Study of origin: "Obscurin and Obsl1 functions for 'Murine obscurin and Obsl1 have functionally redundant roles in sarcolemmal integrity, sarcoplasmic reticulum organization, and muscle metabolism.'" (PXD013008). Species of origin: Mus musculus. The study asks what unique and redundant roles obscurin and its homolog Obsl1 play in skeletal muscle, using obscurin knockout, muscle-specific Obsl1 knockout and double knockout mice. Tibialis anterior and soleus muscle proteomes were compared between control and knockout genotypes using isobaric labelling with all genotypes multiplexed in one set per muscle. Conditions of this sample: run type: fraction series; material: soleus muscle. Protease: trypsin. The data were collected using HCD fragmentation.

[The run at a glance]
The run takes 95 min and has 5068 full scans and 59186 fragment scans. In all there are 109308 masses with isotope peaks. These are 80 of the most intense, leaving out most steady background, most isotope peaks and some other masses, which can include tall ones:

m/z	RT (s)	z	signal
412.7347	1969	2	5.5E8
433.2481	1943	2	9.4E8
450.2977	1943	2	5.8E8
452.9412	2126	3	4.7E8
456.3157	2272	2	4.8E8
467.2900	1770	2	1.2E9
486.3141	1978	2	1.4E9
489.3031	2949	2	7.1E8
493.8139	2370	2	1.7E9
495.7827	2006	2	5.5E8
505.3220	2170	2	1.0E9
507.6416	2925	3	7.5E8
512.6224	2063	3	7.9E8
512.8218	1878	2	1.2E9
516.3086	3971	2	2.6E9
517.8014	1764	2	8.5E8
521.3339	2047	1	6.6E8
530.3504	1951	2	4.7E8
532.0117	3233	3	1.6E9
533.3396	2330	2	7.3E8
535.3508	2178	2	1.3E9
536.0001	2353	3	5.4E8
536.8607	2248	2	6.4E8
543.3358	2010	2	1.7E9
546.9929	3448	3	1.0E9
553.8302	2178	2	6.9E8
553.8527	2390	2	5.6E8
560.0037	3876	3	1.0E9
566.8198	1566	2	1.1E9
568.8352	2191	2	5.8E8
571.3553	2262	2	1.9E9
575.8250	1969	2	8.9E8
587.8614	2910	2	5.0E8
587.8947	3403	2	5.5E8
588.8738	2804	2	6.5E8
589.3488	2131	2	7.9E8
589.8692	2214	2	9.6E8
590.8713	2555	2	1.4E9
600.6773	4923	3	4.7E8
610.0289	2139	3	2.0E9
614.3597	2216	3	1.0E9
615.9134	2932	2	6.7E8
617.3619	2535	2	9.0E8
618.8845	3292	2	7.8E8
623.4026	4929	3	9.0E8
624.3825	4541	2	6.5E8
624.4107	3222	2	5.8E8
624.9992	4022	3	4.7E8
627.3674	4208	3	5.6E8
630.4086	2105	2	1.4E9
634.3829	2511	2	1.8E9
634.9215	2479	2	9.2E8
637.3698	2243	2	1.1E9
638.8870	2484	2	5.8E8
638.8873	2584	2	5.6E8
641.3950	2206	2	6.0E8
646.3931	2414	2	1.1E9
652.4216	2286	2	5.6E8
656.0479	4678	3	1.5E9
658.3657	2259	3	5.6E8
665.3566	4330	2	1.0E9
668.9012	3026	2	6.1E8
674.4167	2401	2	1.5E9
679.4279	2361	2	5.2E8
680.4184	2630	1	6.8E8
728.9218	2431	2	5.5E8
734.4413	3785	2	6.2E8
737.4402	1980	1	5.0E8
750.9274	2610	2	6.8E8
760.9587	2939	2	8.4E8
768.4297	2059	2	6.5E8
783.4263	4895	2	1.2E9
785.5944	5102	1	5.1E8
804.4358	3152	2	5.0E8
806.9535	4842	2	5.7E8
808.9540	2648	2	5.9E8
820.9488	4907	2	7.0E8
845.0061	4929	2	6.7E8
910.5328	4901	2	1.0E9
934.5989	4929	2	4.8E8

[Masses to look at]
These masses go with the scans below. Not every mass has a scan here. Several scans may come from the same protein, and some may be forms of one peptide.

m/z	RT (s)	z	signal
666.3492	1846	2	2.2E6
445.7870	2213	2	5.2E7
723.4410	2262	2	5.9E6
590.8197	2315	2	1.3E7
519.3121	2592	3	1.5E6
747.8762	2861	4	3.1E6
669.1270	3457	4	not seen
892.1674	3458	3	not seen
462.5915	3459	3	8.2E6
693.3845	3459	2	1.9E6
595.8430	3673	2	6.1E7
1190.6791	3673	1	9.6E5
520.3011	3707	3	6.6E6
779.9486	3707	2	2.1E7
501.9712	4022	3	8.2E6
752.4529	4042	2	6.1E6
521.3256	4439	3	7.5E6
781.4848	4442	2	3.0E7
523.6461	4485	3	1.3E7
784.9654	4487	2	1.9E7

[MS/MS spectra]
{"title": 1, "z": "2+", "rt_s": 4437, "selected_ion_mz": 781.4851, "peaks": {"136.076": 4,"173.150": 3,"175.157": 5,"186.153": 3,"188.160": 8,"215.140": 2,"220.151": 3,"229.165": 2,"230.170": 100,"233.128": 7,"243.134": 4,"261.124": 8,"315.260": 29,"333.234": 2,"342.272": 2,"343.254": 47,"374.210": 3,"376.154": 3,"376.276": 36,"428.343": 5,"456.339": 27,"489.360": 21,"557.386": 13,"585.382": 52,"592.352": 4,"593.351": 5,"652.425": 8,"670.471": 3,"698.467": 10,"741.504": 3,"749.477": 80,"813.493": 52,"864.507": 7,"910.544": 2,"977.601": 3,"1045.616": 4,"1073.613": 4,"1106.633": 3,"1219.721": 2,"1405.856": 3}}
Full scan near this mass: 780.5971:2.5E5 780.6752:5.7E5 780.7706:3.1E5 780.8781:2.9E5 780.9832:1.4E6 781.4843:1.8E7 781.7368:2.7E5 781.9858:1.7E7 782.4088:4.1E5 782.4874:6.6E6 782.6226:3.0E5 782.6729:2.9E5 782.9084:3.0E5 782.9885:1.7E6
Assignment: [TMT6plex]-LLEIDPYLK[TMT6plex] - very strong
From: 1,4-alpha-glucan-branching enzyme (Gbe1, Q9D6Y9)
Assignments: 136.076 (imm Y), 215.140 (int(LE-CO)), 230.170 (cleaved tag), 233.128 (int(PY-CO)), 243.134 (int(LE)), 261.124 (int(PY)), 315.260 (a1), 343.254 (b1), 374.210 (int(PYL)), 376.276 (y1), 428.343 (a2), 456.339 (b2), 489.360 (y2), 557.386 (a3), 585.382 (b3), 652.425 (y3), 670.471 (a4), 698.467 (b4), 749.477 (y4), 813.493 (b5), 864.507 (y5), 910.544 (b6), 1045.616 (a7), 1073.613 (b7), 1106.633 (y7), 1219.721 (y8)

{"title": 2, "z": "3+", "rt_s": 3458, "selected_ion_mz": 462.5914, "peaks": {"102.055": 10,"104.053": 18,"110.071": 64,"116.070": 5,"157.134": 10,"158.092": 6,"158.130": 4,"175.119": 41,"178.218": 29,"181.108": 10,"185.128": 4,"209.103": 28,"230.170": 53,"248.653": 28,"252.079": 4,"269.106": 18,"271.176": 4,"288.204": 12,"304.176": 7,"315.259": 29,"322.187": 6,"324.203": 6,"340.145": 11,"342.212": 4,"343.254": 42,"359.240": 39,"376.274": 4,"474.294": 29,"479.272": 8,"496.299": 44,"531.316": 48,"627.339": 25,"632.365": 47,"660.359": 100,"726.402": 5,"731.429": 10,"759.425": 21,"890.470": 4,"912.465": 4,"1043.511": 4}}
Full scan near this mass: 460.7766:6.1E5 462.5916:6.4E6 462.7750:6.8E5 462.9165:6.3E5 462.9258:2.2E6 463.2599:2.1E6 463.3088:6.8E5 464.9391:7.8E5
Assignment: [TMT6plex]-IMGEVMHALR - very strong
From: LIM domain-binding protein 3 (Ldb3, Q9JKS4)
Assignments: 102.055 (imm E), 104.053 (imm M), 110.071 (imm H), 157.134 (int(AL-CO)), 158.092 (y1-NH3), 175.119 (y1), 181.108 (int(HA-CO)), 185.128 (int(AL)), 209.103 (int(HA)), 230.170 (cleaved tag), 248.653 (y4++), 269.106 (int(MH)), 271.176 (y2-NH3), 288.204 (y2), 315.259 (a1), 322.187 (int(HAL)), 340.145 (int(MHA)), 342.212 (y3-NH3), 343.254 (b1), 359.240 (y3), 474.294 (b2), 479.272 (y4-NH3), 496.299 (y4), 531.316 (b3), 627.339 (y5), 632.365 (a4), 660.359 (b4), 726.402 (y6), 731.429 (a5), 759.425 (b5), 890.470 (b6), 912.465 (y8), 1043.511 (y9)

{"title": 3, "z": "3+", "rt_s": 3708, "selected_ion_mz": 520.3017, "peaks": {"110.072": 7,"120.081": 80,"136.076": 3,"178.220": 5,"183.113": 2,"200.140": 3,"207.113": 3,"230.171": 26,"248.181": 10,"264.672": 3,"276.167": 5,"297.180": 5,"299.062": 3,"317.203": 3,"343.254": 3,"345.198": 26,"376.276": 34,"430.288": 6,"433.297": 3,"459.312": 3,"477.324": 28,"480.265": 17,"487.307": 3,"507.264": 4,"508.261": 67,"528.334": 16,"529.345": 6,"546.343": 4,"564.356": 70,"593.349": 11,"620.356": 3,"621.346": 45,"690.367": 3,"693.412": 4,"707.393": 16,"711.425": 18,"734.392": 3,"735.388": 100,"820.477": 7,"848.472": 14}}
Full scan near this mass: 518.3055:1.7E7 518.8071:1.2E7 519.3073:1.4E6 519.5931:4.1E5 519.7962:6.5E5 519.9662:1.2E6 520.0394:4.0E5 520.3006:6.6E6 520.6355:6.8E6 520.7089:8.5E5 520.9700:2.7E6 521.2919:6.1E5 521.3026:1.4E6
Assignment: [TMT6plex]-DYINLFSTK[TMT6plex] - very strong
From: LIM domain-binding protein 3 (Ldb3, Q9JKS4)
Assignments: 120.081 (imm F), 136.076 (imm Y), 230.171 (cleaved tag), 317.203 (a1), 345.198 (b1), 376.276 (y1), 459.312 (y2-H2O), 477.324 (y2), 480.265 (a2), 508.261 (b2), 546.343 (y3-H2O), 564.356 (y3), 593.349 (a3), 621.346 (b3), 693.412 (y4-H2O), 707.393 (a4), 711.425 (y4), 735.388 (b4), 820.477 (a5), 848.472 (b5)

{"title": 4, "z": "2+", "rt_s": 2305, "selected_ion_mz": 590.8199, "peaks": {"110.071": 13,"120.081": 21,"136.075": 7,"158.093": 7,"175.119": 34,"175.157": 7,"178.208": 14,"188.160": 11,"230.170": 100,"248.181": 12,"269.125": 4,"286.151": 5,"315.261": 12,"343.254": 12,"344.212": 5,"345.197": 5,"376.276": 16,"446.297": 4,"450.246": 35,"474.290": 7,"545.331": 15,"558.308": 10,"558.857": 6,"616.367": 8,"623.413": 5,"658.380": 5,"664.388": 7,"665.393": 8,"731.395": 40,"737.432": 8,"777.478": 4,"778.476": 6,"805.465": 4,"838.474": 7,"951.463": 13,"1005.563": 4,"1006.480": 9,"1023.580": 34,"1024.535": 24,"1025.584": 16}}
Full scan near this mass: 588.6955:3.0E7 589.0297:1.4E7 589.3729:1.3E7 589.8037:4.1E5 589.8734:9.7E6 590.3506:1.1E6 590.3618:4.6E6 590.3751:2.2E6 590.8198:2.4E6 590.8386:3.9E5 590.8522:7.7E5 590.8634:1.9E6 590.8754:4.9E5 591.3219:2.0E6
Assignment: [TMT6plex]-PFAADFQR - very strong
From: 1,4-alpha-glucan-branching enzyme (Gbe1, Q9D6Y9)
Assignments: 120.081 (imm F), 158.093 (y1-NH3), 175.119 (y1), 230.170 (cleaved tag), 286.151 (y2-NH3), 446.297 (a2), 450.246 (y3), 474.290 (b2), 545.331 (b3), 616.367 (b4), 731.395 (b5)

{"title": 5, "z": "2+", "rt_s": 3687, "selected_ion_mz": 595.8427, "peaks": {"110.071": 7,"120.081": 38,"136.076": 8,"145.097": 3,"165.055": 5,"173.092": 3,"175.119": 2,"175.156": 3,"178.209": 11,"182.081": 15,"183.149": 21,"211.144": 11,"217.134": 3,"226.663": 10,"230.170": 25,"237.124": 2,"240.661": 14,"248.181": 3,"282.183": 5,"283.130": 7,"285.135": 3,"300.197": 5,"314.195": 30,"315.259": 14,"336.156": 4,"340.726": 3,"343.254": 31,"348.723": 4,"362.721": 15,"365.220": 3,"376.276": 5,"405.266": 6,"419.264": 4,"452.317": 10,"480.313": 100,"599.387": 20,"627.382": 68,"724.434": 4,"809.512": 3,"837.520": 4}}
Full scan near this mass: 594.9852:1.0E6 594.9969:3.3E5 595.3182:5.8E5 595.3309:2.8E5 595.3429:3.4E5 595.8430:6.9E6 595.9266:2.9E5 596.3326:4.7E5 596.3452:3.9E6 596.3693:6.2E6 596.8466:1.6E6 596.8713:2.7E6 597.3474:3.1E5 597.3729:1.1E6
Assignment: [TMT6plex]-IHFPLATY - very strong
From: Tubulin alpha-1B chain (Tuba1b, P05213) (or a close relative)
Assignments: 110.071 (imm H), 120.081 (imm F), 136.076 (imm Y), 145.097 (int(AT-CO)), 173.092 (int(AT)), 182.081 (y1), 183.149 (int(PL-CO)), 211.144 (int(PL)), 230.170 (cleaved tag), 282.183 (int(PLA)), 283.130 (y2), 285.135 (int(HF)), 315.259 (a1), 336.156 (y3-H2O), 343.254 (b1), 362.721 (b4++), 419.264 (b5++), 452.317 (a2), 480.313 (b2), 599.387 (a3), 627.382 (b3), 724.434 (b4), 837.520 (b5)

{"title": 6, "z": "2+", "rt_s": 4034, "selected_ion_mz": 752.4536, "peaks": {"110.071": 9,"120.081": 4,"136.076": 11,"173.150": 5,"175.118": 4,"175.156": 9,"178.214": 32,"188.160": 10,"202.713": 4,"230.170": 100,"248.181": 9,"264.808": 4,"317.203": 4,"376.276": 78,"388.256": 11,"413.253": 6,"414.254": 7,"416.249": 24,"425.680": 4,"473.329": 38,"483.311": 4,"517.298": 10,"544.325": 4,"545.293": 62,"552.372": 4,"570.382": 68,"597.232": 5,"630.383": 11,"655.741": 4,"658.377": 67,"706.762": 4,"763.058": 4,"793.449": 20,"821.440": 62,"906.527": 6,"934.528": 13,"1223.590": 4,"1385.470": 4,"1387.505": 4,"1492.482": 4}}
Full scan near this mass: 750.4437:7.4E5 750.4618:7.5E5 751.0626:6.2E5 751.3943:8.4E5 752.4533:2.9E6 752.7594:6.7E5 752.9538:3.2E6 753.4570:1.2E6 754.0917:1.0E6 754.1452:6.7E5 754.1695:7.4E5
Assignment: [TMT6plex]-WELYIPPK[TMT6plex] - very strong
From: 1,4-alpha-glucan-branching enzyme (Gbe1, Q9D6Y9)
Assignments: 136.076 (imm Y), 230.170 (cleaved tag), 376.276 (y1), 388.256 (a1), 416.249 (b1), 473.329 (y2), 517.298 (a2), 545.293 (b2), 552.372 (y3-H2O), 570.382 (y3), 630.383 (a3), 658.377 (b3), 793.449 (a4), 821.440 (b4), 906.527 (a5), 934.528 (b5)

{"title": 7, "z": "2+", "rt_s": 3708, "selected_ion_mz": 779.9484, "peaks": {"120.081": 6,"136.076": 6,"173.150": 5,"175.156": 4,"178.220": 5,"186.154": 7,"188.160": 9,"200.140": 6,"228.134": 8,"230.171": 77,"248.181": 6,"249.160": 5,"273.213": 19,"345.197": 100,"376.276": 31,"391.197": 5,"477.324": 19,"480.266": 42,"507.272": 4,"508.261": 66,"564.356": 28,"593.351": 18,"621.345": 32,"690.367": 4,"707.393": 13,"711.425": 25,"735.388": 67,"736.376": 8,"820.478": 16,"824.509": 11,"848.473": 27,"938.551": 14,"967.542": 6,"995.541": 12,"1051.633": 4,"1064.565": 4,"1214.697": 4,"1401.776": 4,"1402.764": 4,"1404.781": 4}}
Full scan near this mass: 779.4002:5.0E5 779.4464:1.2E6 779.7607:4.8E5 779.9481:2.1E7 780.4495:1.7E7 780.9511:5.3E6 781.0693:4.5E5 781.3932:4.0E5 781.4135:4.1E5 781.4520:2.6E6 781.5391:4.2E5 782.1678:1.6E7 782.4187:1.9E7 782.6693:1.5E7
The same neutral mass as scan 3, at another charge and at about the same time. The peaks in common include scan 3's b2, b3, b4, b5, y1, y2, y3 and y4.
Assignment: [TMT6plex]-DYINLFSTK[TMT6plex] - very strong
From: LIM domain-binding protein 3 (Ldb3, Q9JKS4)
Assignments: 120.081 (imm F), 136.076 (imm Y), 200.140 (int(IN-CO)), 228.134 (int(IN)), 230.171 (cleaved tag), 345.197 (b1), 376.276 (y1), 391.197 (int(YIN)), 477.324 (y2), 480.266 (a2), 508.261 (b2), 564.356 (y3), 593.351 (a3), 621.345 (b3), 707.393 (a4), 711.425 (y4), 735.388 (b4), 820.478 (a5), 824.509 (y5), 848.473 (b5), 938.551 (y6), 967.542 (a6), 995.541 (b6), 1051.633 (y7), 1064.565 (b7-H2O), 1214.697 (y8)

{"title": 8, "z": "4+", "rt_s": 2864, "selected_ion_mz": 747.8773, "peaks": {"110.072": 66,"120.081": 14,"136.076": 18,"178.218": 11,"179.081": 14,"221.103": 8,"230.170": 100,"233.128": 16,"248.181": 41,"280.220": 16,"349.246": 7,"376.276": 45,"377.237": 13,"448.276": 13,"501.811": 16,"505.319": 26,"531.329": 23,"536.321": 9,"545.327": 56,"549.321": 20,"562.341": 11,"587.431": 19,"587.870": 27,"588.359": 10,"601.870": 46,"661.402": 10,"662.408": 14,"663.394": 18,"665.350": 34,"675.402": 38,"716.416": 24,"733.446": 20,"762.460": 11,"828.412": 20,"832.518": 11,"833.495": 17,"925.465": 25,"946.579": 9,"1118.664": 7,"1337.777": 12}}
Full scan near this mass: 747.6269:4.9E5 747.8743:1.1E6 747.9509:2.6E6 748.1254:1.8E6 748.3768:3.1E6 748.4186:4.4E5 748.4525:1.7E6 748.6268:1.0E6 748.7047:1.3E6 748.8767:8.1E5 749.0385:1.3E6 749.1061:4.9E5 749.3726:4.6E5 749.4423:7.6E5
Assignment: [TMT6plex]-K[TMT6plex]PFGNSLFHM[Oxidation]EDGEPYC[Carbamidomethyl]EK[TMT6plex] - very strong
From: LIM domain-binding protein 3 (Ldb3, Q9JKS4)
Assignments: 110.072 (imm H), 120.081 (imm F), 136.076 (imm Y), 230.170 (cleaved tag), 376.276 (y1), 501.811 (b5++), 505.319 (y2), 536.321 (b6-H2O++), 545.327 (b6++), 587.431 (b1), 601.870 (b7++), 665.350 (y3), 675.402 (b8++), 828.412 (y4), 925.465 (y5)

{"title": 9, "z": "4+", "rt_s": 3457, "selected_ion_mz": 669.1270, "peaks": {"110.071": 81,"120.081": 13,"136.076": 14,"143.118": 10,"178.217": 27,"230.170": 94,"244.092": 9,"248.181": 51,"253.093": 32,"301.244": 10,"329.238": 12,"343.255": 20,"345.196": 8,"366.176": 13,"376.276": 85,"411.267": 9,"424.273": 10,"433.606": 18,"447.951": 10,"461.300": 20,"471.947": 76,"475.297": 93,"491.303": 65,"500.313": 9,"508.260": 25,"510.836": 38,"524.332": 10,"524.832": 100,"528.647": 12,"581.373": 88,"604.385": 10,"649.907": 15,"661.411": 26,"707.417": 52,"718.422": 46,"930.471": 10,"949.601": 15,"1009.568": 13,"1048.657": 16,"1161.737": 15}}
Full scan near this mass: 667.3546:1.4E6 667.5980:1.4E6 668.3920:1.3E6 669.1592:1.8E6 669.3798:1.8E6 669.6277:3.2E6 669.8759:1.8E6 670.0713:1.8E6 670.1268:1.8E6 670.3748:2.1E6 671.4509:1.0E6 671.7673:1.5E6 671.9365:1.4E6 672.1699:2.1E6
Assignment: [TMT6plex]-K[TMT6plex]FSQVLHDIGENEGGIDK[TMT6plex] - very strong
From: 1,4-alpha-glucan-branching enzyme (Gbe1, Q9D6Y9)
Assignments: 110.071 (imm H), 120.081 (imm F), 230.170 (cleaved tag), 244.092 (int(EN)), 253.093 (int(HD)), 366.176 (int(LHD)), 376.276 (y1), 411.267 (b3++), 433.606 (b7+++), 471.947 (b8+++), 475.297 (b4++), 491.303 (y2), 524.832 (b5++), 528.647 (b10+++), 581.373 (b6++), 604.385 (y3), 649.907 (b7++), 661.411 (y4), 707.417 (b8++), 718.422 (y5), 949.601 (b4), 1048.657 (b5), 1161.737 (b6)

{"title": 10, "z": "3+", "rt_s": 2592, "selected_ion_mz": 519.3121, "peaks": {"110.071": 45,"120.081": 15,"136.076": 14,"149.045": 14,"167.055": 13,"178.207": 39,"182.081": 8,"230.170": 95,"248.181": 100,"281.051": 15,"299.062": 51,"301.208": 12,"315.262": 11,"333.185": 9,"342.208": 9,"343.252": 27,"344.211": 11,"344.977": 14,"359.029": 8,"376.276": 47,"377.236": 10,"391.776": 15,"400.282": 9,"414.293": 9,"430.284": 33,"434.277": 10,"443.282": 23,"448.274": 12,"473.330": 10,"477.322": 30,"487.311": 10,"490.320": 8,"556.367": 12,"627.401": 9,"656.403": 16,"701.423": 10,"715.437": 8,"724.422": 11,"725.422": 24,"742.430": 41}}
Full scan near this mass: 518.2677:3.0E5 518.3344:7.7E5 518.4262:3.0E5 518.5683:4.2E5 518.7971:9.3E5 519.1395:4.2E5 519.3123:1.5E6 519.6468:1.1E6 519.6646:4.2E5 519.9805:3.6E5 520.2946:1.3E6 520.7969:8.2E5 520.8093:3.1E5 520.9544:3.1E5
Assignment: [TMT6plex]-NVLADLSHTK[TMT6plex] - very strong
From: Dystonin (Dst, Q91ZU6)
Assignments: 110.071 (imm H), 230.170 (cleaved tag), 342.208 (y4-H2O++), 344.211 (b1), 376.276 (y1), 443.282 (b2), 477.322 (y2), 556.367 (b3), 627.401 (b4), 701.423 (y4), 724.422 (b5-H2O), 742.430 (b5)

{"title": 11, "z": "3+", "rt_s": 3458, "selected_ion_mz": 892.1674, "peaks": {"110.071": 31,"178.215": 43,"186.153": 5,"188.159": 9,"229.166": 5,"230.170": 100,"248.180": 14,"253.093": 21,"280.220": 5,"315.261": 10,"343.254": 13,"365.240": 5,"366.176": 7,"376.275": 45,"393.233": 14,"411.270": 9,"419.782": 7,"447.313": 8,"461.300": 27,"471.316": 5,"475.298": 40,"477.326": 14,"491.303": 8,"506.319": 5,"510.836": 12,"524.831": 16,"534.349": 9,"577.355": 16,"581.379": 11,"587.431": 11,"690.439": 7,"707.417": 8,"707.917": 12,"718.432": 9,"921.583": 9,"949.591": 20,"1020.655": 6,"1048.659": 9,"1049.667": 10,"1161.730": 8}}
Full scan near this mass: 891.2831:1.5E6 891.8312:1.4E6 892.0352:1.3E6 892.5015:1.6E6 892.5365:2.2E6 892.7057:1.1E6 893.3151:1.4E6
Assignment: [TMT6plex]-K[TMT6plex]FSQVLHDIGENEGGIDK[TMT6plex] at M+1 - very strong
From: 1,4-alpha-glucan-branching enzyme (Gbe1, Q9D6Y9)
Assignments: 110.071 (imm H), 230.170 (cleaved tag), 366.176 (int(LHD)), 376.275 (y1), 411.270 (b3++), 475.298 (b4++), 491.303 (y2), 524.831 (b5++), 581.379 (b6++), 587.431 (b1), 707.417 (b8++), 707.917 (b8++ isotope), 718.432 (y5), 949.591 (b4), 1048.659 (b5), 1049.667 (b5 isotope), 1161.730 (b6)

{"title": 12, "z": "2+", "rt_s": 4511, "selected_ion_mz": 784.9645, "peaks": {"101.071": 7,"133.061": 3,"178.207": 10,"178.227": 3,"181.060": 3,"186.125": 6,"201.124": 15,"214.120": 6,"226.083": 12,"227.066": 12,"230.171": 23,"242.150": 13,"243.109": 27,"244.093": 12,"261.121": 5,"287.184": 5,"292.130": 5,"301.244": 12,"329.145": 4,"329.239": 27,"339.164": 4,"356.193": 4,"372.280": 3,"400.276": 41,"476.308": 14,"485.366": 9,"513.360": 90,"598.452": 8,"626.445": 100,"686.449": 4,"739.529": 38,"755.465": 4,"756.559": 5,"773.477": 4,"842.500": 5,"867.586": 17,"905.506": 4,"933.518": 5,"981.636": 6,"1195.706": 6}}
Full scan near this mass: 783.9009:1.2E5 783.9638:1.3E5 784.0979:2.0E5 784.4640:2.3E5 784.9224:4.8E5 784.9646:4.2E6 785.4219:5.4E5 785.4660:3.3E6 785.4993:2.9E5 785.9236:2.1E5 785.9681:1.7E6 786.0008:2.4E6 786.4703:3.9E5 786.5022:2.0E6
Assignment: [TMT6plex]-VALILQNVDLQN - very strong
From: 1,4-alpha-glucan-branching enzyme (Gbe1, Q9D6Y9)
Assignments: 101.071 (imm Q), 133.061 (y1), 186.125 (int(NV-CO)), 214.120 (int(NV)), 230.171 (cleaved tag), 242.150 (int(LQ)), 243.109 (y2-H2O), 244.093 (y2-NH3), 261.121 (y2), 301.244 (a1), 329.145 (int(NVD)), 329.239 (b1), 356.193 (y3-H2O), 372.280 (a2), 400.276 (b2), 485.366 (a3), 513.360 (b3), 598.452 (a4), 626.445 (b4), 739.529 (b5), 867.586 (b6), 981.636 (b7)

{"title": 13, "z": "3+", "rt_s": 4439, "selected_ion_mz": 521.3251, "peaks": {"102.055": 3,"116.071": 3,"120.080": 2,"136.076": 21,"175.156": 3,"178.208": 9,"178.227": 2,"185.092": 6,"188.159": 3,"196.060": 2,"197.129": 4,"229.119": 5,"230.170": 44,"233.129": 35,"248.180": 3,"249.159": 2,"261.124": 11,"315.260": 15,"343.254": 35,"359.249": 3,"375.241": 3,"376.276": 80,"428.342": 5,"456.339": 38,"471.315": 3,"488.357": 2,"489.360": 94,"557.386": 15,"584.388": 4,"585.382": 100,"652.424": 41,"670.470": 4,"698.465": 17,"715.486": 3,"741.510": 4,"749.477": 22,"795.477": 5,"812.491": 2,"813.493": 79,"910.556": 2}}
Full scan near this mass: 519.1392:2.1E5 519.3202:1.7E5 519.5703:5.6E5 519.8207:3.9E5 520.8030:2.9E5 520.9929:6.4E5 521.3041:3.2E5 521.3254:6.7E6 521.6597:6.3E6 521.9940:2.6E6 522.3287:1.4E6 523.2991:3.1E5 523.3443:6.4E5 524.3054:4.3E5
Same neutral mass as scan 1, at another charge and at about the same time. Recurring here: that scan's b2, b3, b4, b5, y1, y2, y3 and y4.
Assignment: [TMT6plex]-LLEIDPYLK[TMT6plex] - very strong
From: 1,4-alpha-glucan-branching enzyme (Gbe1, Q9D6Y9)
Assignments: 102.055 (imm E), 136.076 (imm Y), 229.119 (int(ID)), 230.170 (cleaved tag), 233.129 (int(PY-CO)), 261.124 (int(PY)), 315.260 (a1), 343.254 (b1), 359.249 (y1-NH3), 375.241 (y4++), 376.276 (y1), 428.342 (a2), 456.339 (b2), 489.360 (y2), 557.386 (a3), 585.382 (b3), 652.424 (y3), 670.470 (a4), 698.465 (b4), 749.477 (y4), 795.477 (b5-H2O), 813.493 (b5)

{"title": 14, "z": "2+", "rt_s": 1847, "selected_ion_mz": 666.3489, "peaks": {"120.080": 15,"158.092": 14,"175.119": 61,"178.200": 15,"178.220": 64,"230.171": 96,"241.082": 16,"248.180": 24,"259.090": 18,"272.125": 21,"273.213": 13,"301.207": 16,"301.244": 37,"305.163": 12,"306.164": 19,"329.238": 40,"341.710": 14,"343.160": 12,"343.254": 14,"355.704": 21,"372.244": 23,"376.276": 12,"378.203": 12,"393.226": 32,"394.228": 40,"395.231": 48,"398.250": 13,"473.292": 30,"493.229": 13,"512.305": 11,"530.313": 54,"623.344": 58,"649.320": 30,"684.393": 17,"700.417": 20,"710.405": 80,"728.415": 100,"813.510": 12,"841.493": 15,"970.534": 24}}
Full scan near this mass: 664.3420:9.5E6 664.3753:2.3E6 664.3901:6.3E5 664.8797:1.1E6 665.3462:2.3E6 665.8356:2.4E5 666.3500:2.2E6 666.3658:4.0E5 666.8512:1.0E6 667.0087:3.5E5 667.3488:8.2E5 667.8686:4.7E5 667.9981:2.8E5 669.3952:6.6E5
Assignment: [TMT6plex]-AATGPTIEEVD - very strong
From: Heat shock 70 kDa protein 1-like (Hspa1l, P16627)
Assignments: 230.171 (cleaved tag), 273.213 (a1), 301.207 (b1), 372.244 (b2), 473.292 (b3), 512.305 (b4-H2O), 530.313 (b4), 700.417 (a6), 710.405 (b6-H2O), 728.415 (b6), 841.493 (b7), 970.534 (b8)

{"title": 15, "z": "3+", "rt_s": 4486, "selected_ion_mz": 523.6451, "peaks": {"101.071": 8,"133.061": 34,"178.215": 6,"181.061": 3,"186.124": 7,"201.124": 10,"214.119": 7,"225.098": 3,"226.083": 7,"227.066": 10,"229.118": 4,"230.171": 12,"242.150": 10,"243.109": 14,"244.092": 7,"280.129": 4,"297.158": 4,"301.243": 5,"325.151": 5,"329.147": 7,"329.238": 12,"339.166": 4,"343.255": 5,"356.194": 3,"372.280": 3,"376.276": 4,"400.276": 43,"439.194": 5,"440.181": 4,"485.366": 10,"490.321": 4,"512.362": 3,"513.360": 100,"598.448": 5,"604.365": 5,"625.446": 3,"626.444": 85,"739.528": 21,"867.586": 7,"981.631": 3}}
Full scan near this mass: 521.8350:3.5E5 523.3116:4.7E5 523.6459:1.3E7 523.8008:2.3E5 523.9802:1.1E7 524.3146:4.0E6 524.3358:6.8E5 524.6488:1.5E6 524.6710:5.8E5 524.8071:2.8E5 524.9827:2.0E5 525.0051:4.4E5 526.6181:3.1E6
Same neutral mass as scan 12, at another charge and at about the same time. The peaks in common include that scan's b1, b2, b3, b4, b5, b6, b7 and y1.
Assignment: [TMT6plex]-VALILQNVDLQN - very strong
From: 1,4-alpha-glucan-branching enzyme (Gbe1, Q9D6Y9)
Assignments: 101.071 (imm Q), 133.061 (y1), 186.124 (int(NV-CO)), 201.124 (int(DL-CO)), 214.119 (int(NV)), 229.118 (int(DL)), 230.171 (cleaved tag), 242.150 (int(LQ)), 243.109 (y2-H2O), 244.092 (y2-NH3), 301.243 (a1), 329.147 (int(NVD)), 329.238 (b1), 356.194 (y3-H2O), 372.280 (a2), 400.276 (b2), 485.366 (a3), 513.360 (b3), 598.448 (a4), 626.444 (b4), 739.528 (b5), 867.586 (b6), 981.631 (b7)

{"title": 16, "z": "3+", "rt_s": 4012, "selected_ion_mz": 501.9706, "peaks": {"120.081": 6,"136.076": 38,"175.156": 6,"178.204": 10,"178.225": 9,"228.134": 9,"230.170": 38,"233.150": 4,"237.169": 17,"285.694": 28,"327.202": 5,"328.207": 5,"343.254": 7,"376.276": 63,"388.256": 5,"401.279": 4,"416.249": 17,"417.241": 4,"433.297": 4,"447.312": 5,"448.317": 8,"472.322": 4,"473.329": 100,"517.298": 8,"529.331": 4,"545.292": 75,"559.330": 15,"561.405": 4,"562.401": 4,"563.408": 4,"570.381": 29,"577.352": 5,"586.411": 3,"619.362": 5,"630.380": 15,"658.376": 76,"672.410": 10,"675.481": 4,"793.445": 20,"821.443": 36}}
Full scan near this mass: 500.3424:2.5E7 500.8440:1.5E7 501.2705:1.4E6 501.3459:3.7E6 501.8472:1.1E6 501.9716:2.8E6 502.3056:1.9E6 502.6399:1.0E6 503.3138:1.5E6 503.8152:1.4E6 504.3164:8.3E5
The same neutral mass as scan 6, at another charge and at about the same time. Recurring here: scan 6's b1, b2, b3, b4, y1, y2 and y3.
Assignment: [TMT6plex]-WELYIPPK[TMT6plex] - very strong
From: 1,4-alpha-glucan-branching enzyme (Gbe1, Q9D6Y9)
Assignments: 136.076 (imm Y), 230.170 (cleaved tag), 237.169 (y2++), 285.694 (y3++), 376.276 (y1), 388.256 (a1), 416.249 (b1), 473.329 (y2), 517.298 (a2), 545.292 (b2), 570.381 (y3), 630.380 (a3), 658.376 (b3), 793.445 (a4), 821.443 (b4)

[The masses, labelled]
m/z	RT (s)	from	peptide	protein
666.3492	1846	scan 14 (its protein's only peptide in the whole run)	[TMT6plex]-AATGPTIEEVD	Hspa1l (rests on one peptide)
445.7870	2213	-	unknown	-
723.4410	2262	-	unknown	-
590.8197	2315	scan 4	[TMT6plex]-PFAADFQR	Gbe1
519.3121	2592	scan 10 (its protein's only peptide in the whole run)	[TMT6plex]-NVLADLSHTK[TMT6plex]	Dst (rests on one peptide)
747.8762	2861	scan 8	[TMT6plex]-K[TMT6plex]PFGNSLFHM[Oxidation]EDGEPYC[Carbamidomethyl]EK[TMT6plex]	Ldb3
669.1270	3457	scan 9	[TMT6plex]-K[TMT6plex]FSQVLHDIGENEGGIDK[TMT6plex]	Gbe1
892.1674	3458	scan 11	[TMT6plex]-K[TMT6plex]FSQVLHDIGENEGGIDK[TMT6plex] at M+1	Gbe1
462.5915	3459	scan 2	[TMT6plex]-IMGEVMHALR	Ldb3
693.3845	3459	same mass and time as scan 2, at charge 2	[TMT6plex]-IMGEVMHALR	Ldb3
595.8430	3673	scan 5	[TMT6plex]-IHFPLATY	Tuba1b (or a close relative)
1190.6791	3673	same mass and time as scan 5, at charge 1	[TMT6plex]-IHFPLATY	Tuba1b (or a close relative)
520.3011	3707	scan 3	[TMT6plex]-DYINLFSTK[TMT6plex]	Ldb3
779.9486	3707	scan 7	[TMT6plex]-DYINLFSTK[TMT6plex]	Ldb3
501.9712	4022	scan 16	[TMT6plex]-WELYIPPK[TMT6plex]	Gbe1
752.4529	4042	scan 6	[TMT6plex]-WELYIPPK[TMT6plex]	Gbe1
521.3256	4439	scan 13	[TMT6plex]-LLEIDPYLK[TMT6plex]	Gbe1
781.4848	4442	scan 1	[TMT6plex]-LLEIDPYLK[TMT6plex]	Gbe1
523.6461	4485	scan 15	[TMT6plex]-VALILQNVDLQN	Gbe1
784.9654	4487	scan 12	[TMT6plex]-VALILQNVDLQN	Gbe1

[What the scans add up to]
- Scans 1, 4, 6, 9, 11, 12, 13, 15 and 16: 5 peptides of 1,4-alpha-glucan-branching enzyme (Gbe1, Q9D6Y9). These scans cover residues 31-47, 51-68, 122-129 and 691-702 of its 702 residues.
- Scans 2, 3, 7 and 8: 3 peptides of LIM domain-binding protein 3 (Ldb3, Q9JKS4). These scans cover residues 613-622 and 637-664 of its 723 residues.